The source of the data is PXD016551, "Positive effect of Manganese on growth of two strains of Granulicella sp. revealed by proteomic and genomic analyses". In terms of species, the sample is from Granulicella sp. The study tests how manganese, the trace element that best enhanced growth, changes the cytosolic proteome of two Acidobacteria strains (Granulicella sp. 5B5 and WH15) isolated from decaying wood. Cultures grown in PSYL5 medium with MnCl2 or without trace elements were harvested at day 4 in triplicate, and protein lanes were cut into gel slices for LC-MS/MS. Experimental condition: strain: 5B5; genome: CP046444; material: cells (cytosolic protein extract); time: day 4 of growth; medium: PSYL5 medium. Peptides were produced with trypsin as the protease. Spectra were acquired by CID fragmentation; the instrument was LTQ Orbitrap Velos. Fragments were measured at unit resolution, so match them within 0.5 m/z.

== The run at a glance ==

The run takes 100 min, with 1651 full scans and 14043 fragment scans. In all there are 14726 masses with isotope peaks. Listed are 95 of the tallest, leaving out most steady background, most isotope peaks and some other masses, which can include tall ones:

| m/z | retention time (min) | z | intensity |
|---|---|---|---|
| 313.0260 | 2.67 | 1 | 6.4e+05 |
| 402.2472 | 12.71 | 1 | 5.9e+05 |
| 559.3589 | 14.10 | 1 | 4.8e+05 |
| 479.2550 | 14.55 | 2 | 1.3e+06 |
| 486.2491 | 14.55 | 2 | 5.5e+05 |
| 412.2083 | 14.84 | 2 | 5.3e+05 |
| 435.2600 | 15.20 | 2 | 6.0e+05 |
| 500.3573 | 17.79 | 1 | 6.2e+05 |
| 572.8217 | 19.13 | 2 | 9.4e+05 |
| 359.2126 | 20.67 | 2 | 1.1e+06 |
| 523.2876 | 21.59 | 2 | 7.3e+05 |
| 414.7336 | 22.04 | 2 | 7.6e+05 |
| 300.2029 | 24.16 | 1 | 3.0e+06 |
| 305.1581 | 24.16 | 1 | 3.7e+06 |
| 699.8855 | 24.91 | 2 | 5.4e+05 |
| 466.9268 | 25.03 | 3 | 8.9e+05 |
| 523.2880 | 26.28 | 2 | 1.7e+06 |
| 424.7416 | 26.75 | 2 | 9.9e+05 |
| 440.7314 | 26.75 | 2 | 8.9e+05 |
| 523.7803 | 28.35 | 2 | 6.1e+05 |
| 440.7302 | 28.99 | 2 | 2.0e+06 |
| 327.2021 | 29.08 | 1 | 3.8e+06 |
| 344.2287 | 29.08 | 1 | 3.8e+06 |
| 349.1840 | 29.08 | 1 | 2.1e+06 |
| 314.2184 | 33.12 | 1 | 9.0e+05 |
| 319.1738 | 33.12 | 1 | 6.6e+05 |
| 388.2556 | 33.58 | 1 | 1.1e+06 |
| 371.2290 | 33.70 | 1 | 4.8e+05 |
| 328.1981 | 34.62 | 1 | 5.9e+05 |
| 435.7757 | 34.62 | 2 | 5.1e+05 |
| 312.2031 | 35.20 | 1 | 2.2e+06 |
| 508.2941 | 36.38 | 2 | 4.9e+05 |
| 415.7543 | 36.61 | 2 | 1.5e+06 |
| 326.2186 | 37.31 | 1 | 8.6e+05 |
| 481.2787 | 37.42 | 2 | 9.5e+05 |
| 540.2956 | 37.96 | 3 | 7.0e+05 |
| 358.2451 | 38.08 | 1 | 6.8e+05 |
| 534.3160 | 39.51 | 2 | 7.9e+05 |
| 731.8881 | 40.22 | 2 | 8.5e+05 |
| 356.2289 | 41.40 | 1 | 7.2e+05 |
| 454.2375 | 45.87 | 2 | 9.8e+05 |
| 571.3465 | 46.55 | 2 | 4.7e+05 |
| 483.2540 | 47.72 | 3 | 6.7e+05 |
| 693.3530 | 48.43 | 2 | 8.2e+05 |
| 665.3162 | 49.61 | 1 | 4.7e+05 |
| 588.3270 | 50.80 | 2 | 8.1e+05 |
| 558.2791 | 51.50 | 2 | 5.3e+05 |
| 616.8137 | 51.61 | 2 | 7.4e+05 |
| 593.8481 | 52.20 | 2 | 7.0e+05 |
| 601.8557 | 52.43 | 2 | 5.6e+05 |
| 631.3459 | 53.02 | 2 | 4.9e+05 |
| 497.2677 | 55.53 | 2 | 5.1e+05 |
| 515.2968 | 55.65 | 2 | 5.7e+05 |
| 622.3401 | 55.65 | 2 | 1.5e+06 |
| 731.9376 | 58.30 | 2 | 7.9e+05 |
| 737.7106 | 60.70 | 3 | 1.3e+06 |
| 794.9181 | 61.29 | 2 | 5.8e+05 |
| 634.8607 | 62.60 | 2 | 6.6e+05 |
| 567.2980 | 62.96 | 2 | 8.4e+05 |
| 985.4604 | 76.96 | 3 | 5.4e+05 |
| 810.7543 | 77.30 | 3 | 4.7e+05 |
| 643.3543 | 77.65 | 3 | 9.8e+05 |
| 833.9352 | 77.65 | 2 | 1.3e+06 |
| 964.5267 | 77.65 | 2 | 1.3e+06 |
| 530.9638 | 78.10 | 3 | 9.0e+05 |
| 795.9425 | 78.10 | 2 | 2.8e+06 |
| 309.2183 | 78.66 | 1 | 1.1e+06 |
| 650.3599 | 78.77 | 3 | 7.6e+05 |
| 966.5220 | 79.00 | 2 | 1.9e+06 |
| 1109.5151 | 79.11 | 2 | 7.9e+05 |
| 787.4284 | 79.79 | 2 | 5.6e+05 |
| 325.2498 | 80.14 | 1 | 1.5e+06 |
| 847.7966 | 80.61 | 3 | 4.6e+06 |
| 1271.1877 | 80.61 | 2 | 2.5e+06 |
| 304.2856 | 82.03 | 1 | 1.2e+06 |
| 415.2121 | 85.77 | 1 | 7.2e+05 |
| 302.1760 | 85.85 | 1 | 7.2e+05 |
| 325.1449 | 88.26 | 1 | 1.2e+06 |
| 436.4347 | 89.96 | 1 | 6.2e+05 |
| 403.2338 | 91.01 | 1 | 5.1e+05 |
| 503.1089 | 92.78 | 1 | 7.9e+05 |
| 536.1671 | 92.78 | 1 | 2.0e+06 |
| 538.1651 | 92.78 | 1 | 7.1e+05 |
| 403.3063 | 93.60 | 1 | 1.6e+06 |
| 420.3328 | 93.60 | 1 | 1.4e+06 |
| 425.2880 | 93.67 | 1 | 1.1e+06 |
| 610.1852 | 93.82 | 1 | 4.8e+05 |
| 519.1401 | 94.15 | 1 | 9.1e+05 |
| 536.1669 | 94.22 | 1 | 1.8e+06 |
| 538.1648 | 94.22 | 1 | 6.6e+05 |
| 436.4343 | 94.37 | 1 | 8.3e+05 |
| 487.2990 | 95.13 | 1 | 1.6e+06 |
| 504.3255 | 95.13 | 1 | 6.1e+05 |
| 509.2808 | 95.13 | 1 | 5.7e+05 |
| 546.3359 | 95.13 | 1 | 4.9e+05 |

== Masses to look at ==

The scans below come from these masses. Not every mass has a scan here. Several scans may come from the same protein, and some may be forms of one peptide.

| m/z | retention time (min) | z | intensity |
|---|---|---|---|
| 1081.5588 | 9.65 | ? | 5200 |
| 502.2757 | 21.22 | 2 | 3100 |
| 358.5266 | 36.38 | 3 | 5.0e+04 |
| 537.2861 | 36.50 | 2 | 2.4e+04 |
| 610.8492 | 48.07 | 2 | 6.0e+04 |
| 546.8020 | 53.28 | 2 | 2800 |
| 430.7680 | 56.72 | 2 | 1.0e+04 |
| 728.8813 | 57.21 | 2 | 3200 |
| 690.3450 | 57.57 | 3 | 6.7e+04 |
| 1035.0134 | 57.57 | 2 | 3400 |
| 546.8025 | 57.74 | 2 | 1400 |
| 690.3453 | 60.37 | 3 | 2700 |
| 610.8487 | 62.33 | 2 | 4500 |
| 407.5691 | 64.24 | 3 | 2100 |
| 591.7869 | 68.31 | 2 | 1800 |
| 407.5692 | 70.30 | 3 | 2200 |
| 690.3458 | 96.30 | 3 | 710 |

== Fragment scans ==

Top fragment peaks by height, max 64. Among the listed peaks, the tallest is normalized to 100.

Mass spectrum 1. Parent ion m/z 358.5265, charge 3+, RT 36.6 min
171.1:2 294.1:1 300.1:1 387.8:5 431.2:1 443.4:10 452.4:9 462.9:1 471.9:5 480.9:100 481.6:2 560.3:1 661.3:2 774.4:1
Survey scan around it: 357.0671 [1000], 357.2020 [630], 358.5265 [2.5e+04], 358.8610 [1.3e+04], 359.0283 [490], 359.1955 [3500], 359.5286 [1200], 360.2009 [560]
First choice: IGELTEHFK (prob. 99%)
From: Small ribosomal subunit protein uS15 (rpsO, A0A4V1L5H8, Granulicella sibirica)
Fragment annotation:
* 171.1 = b2
* 300.1 = b3
* 387.8 = y6++
* 431.2 = y3
* 443.4 = y7-H2O++
* 452.4 = y7++
* 471.9 = y8-H2O++
* 480.9 = y8++
* 560.3 = y4
* 661.3 = y5
* 774.4 = y6

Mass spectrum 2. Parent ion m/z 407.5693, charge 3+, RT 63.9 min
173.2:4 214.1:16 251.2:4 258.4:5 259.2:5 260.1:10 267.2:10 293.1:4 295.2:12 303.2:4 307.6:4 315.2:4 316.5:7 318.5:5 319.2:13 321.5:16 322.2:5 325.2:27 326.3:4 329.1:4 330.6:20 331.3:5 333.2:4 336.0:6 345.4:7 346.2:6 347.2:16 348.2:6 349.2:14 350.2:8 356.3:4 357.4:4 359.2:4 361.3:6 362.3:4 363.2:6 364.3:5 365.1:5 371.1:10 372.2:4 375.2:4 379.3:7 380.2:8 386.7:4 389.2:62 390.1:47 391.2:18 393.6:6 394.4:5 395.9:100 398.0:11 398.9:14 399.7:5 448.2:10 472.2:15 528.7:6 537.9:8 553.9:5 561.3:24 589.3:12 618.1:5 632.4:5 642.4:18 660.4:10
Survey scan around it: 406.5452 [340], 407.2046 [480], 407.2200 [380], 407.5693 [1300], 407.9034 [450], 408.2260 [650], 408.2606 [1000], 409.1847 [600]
First choice: KFDGIATVEIK (prob. 99%)
From: Large ribosomal subunit protein bL12 (rplL, A0A4Q0T4A8, Granulicella sibirica)
Fragment annotation:
* 260.1 = y2
* 295.2 = y5++
* 330.6 = y6++
* 363.2 = a3
* 389.2 = y3
* 448.2 = b4
* 472.2 = b9-H2O++
* 561.3 = b5
* 589.3 = y5
* 642.4 = y6-H2O
* 660.4 = y6

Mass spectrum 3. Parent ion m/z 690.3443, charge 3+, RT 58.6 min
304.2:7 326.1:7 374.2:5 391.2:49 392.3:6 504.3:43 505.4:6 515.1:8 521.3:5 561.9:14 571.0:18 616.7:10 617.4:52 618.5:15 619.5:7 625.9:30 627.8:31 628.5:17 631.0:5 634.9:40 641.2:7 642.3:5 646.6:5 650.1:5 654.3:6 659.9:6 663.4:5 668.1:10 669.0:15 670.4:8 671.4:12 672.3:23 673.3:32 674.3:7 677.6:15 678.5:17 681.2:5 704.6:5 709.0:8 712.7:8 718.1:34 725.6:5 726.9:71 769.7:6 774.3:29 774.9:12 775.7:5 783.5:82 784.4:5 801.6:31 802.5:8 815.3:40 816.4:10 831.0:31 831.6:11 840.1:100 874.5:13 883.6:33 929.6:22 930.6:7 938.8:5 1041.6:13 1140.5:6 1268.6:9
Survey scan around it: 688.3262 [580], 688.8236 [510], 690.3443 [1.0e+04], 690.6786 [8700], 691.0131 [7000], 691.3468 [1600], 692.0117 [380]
First choice: no confident match

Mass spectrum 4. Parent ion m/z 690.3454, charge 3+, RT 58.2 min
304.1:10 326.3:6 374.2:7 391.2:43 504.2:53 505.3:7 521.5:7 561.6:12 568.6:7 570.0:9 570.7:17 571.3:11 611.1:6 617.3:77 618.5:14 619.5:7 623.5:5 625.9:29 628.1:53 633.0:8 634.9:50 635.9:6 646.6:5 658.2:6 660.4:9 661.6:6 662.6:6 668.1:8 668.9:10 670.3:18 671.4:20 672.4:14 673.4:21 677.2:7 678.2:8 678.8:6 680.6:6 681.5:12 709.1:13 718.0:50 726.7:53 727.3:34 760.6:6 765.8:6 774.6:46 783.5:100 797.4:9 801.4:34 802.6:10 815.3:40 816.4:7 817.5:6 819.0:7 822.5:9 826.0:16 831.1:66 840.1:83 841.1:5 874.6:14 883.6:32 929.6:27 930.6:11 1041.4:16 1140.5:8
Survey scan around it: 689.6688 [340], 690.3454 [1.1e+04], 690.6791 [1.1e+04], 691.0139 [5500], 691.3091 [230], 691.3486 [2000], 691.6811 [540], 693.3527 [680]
First choice: unknown

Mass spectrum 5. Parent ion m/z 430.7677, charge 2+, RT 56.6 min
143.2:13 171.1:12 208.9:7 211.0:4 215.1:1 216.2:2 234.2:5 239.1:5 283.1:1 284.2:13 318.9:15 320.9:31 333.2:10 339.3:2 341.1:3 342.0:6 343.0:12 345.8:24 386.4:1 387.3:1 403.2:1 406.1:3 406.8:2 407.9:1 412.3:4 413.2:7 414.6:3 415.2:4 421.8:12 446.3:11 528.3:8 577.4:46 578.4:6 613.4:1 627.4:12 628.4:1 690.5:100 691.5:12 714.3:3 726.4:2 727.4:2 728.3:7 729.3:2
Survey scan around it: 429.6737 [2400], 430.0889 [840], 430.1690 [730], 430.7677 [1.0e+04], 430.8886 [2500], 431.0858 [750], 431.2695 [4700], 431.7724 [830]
First choice: GLLMLVSK (prob. 99%)
From: Small ribosomal subunit protein uS15 (rpsO, A0A4V1L5H8, Granulicella sibirica)
Fragment annotation:
* 143.2 = a2
* 171.1 = b2
* 216.2 = y2-H2O
* 234.2 = y2
* 284.2 = b3
* 333.2 = y3
* 345.8 = y6++
* 415.2 = b4
* 421.8 = parent-H2O++
* 446.3 = y4
* 528.3 = b5
* 577.4 = y5
* 578.4 = y5 isotope
* 627.4 = b6
* 628.4 = b6 isotope
* 690.5 = y6
* 691.5 = y6 isotope
* 714.3 = b7

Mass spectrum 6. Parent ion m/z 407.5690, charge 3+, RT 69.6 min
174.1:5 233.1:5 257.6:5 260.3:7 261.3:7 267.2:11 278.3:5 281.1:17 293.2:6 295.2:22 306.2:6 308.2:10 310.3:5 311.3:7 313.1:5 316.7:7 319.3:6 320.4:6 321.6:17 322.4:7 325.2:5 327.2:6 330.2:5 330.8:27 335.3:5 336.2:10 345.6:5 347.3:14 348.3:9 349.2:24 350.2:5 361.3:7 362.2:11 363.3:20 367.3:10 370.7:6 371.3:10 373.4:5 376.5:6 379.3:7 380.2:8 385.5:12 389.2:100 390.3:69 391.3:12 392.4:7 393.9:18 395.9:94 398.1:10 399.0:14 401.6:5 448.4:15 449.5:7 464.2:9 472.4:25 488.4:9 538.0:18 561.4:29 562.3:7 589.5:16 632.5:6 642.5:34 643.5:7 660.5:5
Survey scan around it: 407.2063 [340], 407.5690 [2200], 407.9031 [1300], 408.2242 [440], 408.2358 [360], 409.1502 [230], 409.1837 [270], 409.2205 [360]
The same precursor as scan 2, but 6 min later. The peaks in common include scan 2's b4, b5, y2, y3, y5, y5++, y6 and y6++.
First choice: KFDGIATVEIK (prob. 99%)
From: Large ribosomal subunit protein bL12 (rplL, A0A4Q0T4A8, Granulicella sibirica)
Fragment annotation:
* 260.3 = y2
* 295.2 = y5++
* 330.8 = y6++
* 363.3 = a3
* 367.3 = b7++
* 371.3 = y3-H2O
* 389.2 = y3
* 448.4 = b4
* 472.4 = b9-H2O++
* 488.4 = y4
* 538.0 = b10++ or y10-H2O++
* 561.4 = b5
* 562.3 = b5 isotope
* 589.5 = y5
* 632.5 = b6
* 660.5 = y6

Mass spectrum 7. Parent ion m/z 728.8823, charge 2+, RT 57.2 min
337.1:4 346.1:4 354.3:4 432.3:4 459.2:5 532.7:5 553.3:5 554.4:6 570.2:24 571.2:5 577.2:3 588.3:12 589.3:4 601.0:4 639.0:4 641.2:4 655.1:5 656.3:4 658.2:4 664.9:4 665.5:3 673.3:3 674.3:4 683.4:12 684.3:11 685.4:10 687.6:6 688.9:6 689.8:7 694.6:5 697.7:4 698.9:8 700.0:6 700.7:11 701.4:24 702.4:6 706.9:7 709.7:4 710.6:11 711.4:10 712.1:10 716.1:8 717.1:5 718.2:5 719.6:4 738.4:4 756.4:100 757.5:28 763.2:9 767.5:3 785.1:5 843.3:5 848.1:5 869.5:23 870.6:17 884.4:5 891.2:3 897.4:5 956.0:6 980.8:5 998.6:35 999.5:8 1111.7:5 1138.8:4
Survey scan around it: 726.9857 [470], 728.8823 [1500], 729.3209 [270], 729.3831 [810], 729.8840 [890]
First choice: ESEIEIPVQIN[Deamidated]GK (prob. 95%)
From: Leucine--tRNA ligase (leuS, A0A4Q0SZP8, Granulicella sibirica)
Fragment annotation:
* 346.1 = b3
* 432.3 = y4
* 459.2 = b4
* 570.2 = b5-H2O
* 571.2 = b5-H2O isotope
* 588.3 = b5
* 589.3 = b5 isotope
* 683.4 = b6-H2O
* 701.4 = b6
* 702.4 = b6 isotope
* 738.4 = y7-H2O
* 756.4 = y7
* 757.5 = y7 isotope
* 869.5 = y8
* 870.6 = y8 isotope
* 998.6 = y9
* 999.5 = y9 isotope
* 1111.7 = y10
* 1138.8 = b10

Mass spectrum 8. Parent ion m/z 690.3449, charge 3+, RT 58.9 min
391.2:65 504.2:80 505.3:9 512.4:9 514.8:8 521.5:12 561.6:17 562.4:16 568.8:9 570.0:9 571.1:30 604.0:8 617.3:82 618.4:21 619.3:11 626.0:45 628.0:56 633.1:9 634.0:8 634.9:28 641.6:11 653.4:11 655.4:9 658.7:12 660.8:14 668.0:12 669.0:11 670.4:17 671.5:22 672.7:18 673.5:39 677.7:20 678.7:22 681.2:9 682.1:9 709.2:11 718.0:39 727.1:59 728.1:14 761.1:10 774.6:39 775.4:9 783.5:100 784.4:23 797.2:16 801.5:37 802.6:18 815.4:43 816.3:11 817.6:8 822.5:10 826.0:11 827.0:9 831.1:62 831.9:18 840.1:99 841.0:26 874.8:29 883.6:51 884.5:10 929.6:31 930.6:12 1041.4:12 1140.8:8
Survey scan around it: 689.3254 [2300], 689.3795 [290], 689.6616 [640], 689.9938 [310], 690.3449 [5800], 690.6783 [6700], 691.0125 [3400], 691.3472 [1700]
First choice: not identified

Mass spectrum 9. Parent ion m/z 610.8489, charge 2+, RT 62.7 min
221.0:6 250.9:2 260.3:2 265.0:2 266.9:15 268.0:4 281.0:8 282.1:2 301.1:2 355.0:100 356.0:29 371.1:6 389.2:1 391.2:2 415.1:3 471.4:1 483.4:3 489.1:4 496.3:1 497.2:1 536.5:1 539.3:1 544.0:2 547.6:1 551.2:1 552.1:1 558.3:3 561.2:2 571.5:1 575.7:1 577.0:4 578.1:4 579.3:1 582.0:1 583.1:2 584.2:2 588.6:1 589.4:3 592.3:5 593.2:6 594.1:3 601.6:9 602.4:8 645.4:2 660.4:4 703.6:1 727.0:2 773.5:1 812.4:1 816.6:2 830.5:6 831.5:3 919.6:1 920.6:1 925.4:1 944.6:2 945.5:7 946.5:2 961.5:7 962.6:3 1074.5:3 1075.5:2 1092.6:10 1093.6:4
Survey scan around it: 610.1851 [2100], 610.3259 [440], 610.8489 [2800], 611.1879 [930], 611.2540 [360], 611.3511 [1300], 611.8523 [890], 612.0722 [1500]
First choice: KFDGIATVEIK (prob. 99%)
From: Large ribosomal subunit protein bL12 (rplL, A0A4Q0T4A8, Granulicella sibirica)
Fragment annotation:
* 281.0 = b5++
* 391.2 = b3
* 589.4 = y5
* 601.6 = parent-H2O++
* 660.4 = y6
* 830.5 = y8
* 831.5 = y8 isotope
* 945.5 = y9
* 946.5 = y9 isotope
* 961.5 = b9
* 962.6 = b9 isotope
* 1092.6 = y10
* 1093.6 = y10 isotope

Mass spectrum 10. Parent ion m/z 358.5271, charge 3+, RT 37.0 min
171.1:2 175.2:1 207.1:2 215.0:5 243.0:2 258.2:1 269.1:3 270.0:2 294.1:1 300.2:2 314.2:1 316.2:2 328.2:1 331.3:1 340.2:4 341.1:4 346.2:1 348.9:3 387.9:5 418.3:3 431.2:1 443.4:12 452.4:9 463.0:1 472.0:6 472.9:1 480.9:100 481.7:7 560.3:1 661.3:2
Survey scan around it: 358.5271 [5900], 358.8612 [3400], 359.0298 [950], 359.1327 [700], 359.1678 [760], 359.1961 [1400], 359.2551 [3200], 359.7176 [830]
The same precursor as scan 1 and at about the same time. Recurring here: that scan's b2, y6++, y7++ and y8++.
First choice: IGELTEHFK (prob. 99%)
From: Small ribosomal subunit protein uS15 (rpsO, A0A4V1L5H8, Granulicella sibirica)
Fragment annotation:
* 171.1 = b2
* 387.9 = y6++
* 443.4 = y7-H2O++
* 452.4 = y7++
* 472.0 = y8-H2O++
* 480.9 = y8++

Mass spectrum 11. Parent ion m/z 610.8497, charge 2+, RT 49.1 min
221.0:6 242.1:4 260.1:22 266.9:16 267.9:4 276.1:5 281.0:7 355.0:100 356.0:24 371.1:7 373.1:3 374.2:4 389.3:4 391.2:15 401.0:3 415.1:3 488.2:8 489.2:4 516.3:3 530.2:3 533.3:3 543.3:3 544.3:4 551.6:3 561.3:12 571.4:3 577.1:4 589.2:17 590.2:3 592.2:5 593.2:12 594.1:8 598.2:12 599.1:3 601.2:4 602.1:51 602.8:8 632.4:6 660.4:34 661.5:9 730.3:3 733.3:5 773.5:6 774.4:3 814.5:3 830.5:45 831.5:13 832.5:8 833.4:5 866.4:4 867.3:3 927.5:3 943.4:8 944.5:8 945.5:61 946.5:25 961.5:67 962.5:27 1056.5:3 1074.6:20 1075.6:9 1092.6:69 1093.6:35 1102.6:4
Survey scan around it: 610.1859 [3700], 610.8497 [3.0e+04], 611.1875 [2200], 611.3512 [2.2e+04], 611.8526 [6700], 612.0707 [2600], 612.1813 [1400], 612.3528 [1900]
The same neutral mass as scan 6, at another charge, but 20 min earlier. Recurring here: scan 6's b5, b6, y2, y3, y4, y5 and y6.
First choice: KFDGIATVEIK (prob. 99%)
From: Large ribosomal subunit protein bL12 (rplL, A0A4Q0T4A8, Granulicella sibirica)
Fragment annotation:
* 242.1 = y2-H2O
* 260.1 = y2
* 276.1 = b2
* 371.1 = y3-H2O
* 373.1 = b3-H2O
* 374.2 = b3-NH3
* 389.3 = y3
* 391.2 = b3
* 488.2 = y4
* 533.3 = a5
* 543.3 = b5-H2O
* 544.3 = b5-NH3
* 561.3 = b5
* 589.2 = y5
* 590.2 = y5 isotope
* 602.1 = parent-H2O++
* 602.8 = parent-NH3++
* 632.4 = b6
* 660.4 = y6
* 661.5 = y6 isotope
* 733.3 = b7
* 773.5 = y7
* 774.4 = y7 isotope
* 814.5 = b8-H2O
* 830.5 = y8
* 831.5 = y8 isotope
* 927.5 = y9-H2O
* 943.4 = b9-H2O
* 944.5 = b9-NH3
* 945.5 = y9
* 946.5 = y9 isotope
* 961.5 = b9
* 962.5 = b9 isotope
* 1056.5 = b10-H2O
* 1074.6 = b10
* 1092.6 = y10
* 1093.6 = y10 isotope

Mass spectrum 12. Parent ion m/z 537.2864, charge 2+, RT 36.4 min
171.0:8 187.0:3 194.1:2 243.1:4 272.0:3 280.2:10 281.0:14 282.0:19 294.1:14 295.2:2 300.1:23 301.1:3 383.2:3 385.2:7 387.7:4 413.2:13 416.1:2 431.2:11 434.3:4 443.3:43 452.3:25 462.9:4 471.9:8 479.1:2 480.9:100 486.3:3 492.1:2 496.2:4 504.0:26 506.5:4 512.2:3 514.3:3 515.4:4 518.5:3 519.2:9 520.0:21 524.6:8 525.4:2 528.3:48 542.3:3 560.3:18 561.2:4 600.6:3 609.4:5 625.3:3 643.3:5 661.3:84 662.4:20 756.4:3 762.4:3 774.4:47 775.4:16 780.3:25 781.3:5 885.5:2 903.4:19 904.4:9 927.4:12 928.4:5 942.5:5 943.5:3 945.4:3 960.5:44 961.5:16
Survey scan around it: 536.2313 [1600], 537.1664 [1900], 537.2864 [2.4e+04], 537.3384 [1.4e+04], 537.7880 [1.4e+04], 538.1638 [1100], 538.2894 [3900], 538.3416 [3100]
The same neutral mass as scan 1, in a different charge state and at about the same time. The peaks in common include that scan's b3, y3, y4, y5, y6, y6++, y7++ and y8++.
First choice: IGELTEHFK (prob. 99%)
From: Small ribosomal subunit protein uS15 (rpsO, A0A4V1L5H8, Granulicella sibirica)
Fragment annotation:
* 171.0 = b2
* 282.0 = b3-H2O
* 294.1 = y2
* 300.1 = b3
* 385.2 = a4
* 387.7 = y6++
* 413.2 = b4 or y3-H2O
* 431.2 = y3
* 443.3 = y7-H2O++
* 452.3 = y7++
* 480.9 = y8++
* 486.3 = a5
* 496.2 = b5-H2O
* 514.3 = b5
* 528.3 = parent-H2O++
* 542.3 = y4-H2O
* 560.3 = y4
* 561.2 = y4 isotope
* 625.3 = b6-H2O
* 661.3 = y5
* 662.4 = y5 isotope
* 756.4 = y6-H2O
* 762.4 = b7-H2O
* 774.4 = y6
* 775.4 = y6 isotope
* 780.3 = b7
* 781.3 = b7 isotope
* 885.5 = y7-H2O
* 903.4 = y7
* 904.4 = y7 isotope
* 927.4 = b8
* 928.4 = b8 isotope
* 942.5 = y8-H2O
* 960.5 = y8
* 961.5 = y8 isotope

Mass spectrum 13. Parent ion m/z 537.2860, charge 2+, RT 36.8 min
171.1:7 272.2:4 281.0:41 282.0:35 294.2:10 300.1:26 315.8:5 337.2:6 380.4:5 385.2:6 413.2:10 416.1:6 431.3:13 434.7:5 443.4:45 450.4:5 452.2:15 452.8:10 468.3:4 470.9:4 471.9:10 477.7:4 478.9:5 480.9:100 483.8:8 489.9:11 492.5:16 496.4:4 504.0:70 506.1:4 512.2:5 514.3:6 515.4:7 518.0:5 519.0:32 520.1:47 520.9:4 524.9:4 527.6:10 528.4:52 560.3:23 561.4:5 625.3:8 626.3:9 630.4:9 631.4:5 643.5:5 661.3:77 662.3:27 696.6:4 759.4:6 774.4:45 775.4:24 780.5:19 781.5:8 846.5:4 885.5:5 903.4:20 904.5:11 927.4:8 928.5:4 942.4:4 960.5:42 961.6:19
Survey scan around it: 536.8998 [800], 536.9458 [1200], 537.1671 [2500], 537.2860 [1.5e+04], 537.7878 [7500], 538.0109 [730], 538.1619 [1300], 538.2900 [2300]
Same neutral mass as scan 1, in a different charge state and at about the same time. The peaks in common include that scan's b2, b3, y3, y4, y5, y6, y7++ and y8++.
First choice: IGELTEHFK (prob. 99%)
From: Small ribosomal subunit protein uS15 (rpsO, A0A4V1L5H8, Granulicella sibirica)
Fragment annotation:
* 171.1 = b2
* 272.2 = a3
* 281.0 = y4++
* 294.2 = y2
* 300.1 = b3
* 385.2 = a4
* 413.2 = b4 or y3-H2O
* 431.3 = y3
* 452.2 = y7++
* 471.9 = y8-H2O++
* 480.9 = y8++
* 496.4 = b5-H2O
* 514.3 = b5
* 528.4 = parent-H2O++
* 560.3 = y4
* 561.4 = y4 isotope
* 625.3 = b6-H2O
* 661.3 = y5
* 662.3 = y5 isotope
* 774.4 = y6
* 775.4 = y6 isotope
* 780.5 = b7
* 781.5 = b7 isotope
* 885.5 = y7-H2O
* 903.4 = y7
* 904.5 = y7 isotope
* 927.4 = b8
* 928.5 = b8 isotope
* 942.4 = y8-H2O
* 960.5 = y8
* 961.6 = y8 isotope

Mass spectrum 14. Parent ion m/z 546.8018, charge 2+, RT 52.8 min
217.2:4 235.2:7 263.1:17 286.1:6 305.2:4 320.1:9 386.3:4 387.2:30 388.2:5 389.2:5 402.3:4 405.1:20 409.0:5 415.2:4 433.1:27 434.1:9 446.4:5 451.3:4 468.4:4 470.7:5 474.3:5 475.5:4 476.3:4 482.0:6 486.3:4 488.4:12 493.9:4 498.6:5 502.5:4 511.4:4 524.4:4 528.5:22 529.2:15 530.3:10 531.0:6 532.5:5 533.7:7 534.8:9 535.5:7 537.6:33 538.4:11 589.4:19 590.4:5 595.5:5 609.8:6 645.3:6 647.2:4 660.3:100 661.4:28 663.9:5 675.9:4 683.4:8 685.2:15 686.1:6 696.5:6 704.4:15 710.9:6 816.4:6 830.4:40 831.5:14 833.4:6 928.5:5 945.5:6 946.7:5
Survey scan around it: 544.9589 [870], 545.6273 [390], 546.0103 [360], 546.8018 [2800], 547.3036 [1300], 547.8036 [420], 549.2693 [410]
Relative to scan 9, this peptide measures about 128.09 Da lighter. Recurring here: that scan's y5, y6, y8 and y9. Moved by the same mass: that scan's b3 to 263.1 (b2 here), b9 to 833.4 (b8 here).
First choice: FDGIATVEIK (prob. 99%)
From: Large ribosomal subunit protein bL12 (rplL, A0A4Q0T4A8, Granulicella sibirica)
Fragment annotation:
* 235.2 = a2
* 263.1 = b2
* 320.1 = b3
* 387.2 = y7++
* 389.2 = y3
* 405.1 = a4
* 415.2 = b4-H2O
* 433.1 = b4
* 434.1 = b4 isotope
* 486.3 = b5-H2O
* 488.4 = y4
* 537.6 = parent-H2O++
* 589.4 = y5
* 590.4 = y5 isotope
* 660.3 = y6
* 661.4 = y6 isotope
* 704.4 = b7
* 830.4 = y8
* 831.5 = y8 isotope
* 833.4 = b8
* 945.5 = y9

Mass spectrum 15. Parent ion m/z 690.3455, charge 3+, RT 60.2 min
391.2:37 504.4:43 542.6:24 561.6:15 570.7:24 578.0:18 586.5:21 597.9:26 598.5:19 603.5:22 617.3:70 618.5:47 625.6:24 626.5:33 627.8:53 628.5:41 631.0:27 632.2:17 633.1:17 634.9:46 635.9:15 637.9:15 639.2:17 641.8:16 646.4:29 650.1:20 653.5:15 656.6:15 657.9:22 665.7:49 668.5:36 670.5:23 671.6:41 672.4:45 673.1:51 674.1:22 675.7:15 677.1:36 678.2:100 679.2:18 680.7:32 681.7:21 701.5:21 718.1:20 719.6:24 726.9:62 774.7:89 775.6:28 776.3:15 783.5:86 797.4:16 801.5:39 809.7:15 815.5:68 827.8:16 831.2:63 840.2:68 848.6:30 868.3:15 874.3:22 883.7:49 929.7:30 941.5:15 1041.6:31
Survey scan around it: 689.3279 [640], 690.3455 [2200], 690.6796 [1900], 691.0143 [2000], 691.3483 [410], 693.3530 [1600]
First choice: none found

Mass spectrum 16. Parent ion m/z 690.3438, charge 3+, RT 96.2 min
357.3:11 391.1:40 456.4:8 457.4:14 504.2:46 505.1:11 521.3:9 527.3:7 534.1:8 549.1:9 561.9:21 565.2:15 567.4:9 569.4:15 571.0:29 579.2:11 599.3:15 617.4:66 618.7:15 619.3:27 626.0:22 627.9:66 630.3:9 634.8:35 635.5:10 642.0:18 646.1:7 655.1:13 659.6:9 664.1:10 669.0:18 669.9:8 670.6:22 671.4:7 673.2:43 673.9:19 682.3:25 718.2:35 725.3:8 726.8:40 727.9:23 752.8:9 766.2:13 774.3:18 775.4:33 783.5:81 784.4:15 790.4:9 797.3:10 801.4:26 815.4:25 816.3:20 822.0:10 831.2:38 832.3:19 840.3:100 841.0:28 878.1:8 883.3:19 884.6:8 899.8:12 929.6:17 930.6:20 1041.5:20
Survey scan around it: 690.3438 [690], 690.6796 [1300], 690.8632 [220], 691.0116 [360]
First choice: no peptide assigned

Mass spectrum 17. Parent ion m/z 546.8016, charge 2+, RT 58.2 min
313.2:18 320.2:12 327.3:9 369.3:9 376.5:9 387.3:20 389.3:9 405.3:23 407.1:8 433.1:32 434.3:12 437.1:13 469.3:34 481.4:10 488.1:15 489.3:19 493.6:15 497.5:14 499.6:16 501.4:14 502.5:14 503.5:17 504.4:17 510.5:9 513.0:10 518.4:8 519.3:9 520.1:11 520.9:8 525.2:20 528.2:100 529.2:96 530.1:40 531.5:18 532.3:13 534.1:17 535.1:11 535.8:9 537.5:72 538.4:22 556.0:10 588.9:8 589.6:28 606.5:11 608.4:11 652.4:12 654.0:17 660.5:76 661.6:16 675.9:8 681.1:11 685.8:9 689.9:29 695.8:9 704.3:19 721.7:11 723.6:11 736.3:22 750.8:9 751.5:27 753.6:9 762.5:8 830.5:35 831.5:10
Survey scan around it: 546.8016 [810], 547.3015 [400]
The same precursor as scan 14, but 5 min later. The peaks in common include scan 14's b3, b4, b7, y3, y5, y6 and y8.
First choice: FDGIATVEIK (prob. 98%)
From: Large ribosomal subunit protein bL12 (rplL, A0A4Q0T4A8, Granulicella sibirica)
Fragment annotation:
* 320.2 = b3
* 389.3 = y3
* 405.3 = a4
* 433.1 = b4
* 434.3 = b4 isotope
* 504.4 = b5
* 537.5 = parent-H2O++
* 589.6 = y5
* 660.5 = y6
* 661.6 = y6 isotope
* 704.3 = b7
* 830.5 = y8
* 831.5 = y8 isotope

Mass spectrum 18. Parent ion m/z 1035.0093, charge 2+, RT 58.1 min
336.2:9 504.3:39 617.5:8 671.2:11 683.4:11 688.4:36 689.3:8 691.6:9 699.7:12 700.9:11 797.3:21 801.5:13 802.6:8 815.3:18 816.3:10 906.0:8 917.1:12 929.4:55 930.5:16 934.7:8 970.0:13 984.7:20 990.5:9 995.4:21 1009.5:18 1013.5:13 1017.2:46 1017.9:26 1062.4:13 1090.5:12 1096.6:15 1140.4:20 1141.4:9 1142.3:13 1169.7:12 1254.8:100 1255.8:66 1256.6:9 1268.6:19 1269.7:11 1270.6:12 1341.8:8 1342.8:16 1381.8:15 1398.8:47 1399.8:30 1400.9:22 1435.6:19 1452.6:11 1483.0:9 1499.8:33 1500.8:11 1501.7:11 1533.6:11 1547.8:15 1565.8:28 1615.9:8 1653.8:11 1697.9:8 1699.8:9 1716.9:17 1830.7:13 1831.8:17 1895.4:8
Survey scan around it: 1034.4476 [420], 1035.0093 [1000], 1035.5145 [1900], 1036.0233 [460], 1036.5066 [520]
First choice: unassigned

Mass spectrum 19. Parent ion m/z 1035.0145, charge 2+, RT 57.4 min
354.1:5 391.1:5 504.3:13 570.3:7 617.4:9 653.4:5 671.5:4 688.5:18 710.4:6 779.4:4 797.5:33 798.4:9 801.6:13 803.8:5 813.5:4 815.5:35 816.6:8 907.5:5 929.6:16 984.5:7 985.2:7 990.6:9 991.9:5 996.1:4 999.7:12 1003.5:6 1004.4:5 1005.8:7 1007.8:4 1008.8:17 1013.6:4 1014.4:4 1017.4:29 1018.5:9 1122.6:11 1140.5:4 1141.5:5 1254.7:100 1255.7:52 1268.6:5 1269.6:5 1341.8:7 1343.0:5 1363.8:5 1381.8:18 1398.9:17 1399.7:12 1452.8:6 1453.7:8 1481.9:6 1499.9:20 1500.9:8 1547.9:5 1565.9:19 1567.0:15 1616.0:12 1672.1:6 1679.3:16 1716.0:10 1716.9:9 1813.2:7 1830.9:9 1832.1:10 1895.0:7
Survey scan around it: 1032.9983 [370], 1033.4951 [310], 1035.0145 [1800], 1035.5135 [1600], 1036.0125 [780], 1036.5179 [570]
First choice: unknown

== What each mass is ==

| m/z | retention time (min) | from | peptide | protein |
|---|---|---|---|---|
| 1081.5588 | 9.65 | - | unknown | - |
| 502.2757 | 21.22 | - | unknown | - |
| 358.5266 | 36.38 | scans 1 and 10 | IGELTEHFK | rpsO |
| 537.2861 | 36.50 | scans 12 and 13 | IGELTEHFK | rpsO |
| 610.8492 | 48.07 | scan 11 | KFDGIATVEIK | rplL |
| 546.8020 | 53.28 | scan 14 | FDGIATVEIK | rplL |
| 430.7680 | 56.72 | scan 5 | GLLMLVSK | rpsO |
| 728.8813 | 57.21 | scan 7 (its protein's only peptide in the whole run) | ESEIEIPVQIN[Deamidated]GK | leuS (rests on one peptide) |
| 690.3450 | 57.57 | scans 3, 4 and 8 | unknown | - |
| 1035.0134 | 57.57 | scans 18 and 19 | unknown | - |
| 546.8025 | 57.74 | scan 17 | FDGIATVEIK | rplL |
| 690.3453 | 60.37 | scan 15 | unknown | - |
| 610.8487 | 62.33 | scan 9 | KFDGIATVEIK | rplL |
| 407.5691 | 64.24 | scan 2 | KFDGIATVEIK | rplL |
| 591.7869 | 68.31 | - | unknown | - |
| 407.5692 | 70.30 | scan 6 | KFDGIATVEIK | rplL |
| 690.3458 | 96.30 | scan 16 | unknown | - |

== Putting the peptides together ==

- Scans 1, 5, 10, 12 and 13: 2 peptides of Small ribosomal subunit protein uS15 (rpsO, A0A4V1L5H8, Granulicella sibirica). These scans cover residues 35-43 and 54-61 of its 88 residues.
- Scans 2, 6, 9, 11, 14 and 17: 2 peptides of Large ribosomal subunit protein bL12 (rplL, A0A4Q0T4A8, Granulicella sibirica). These scans cover residues 113-123 of its 123 residues.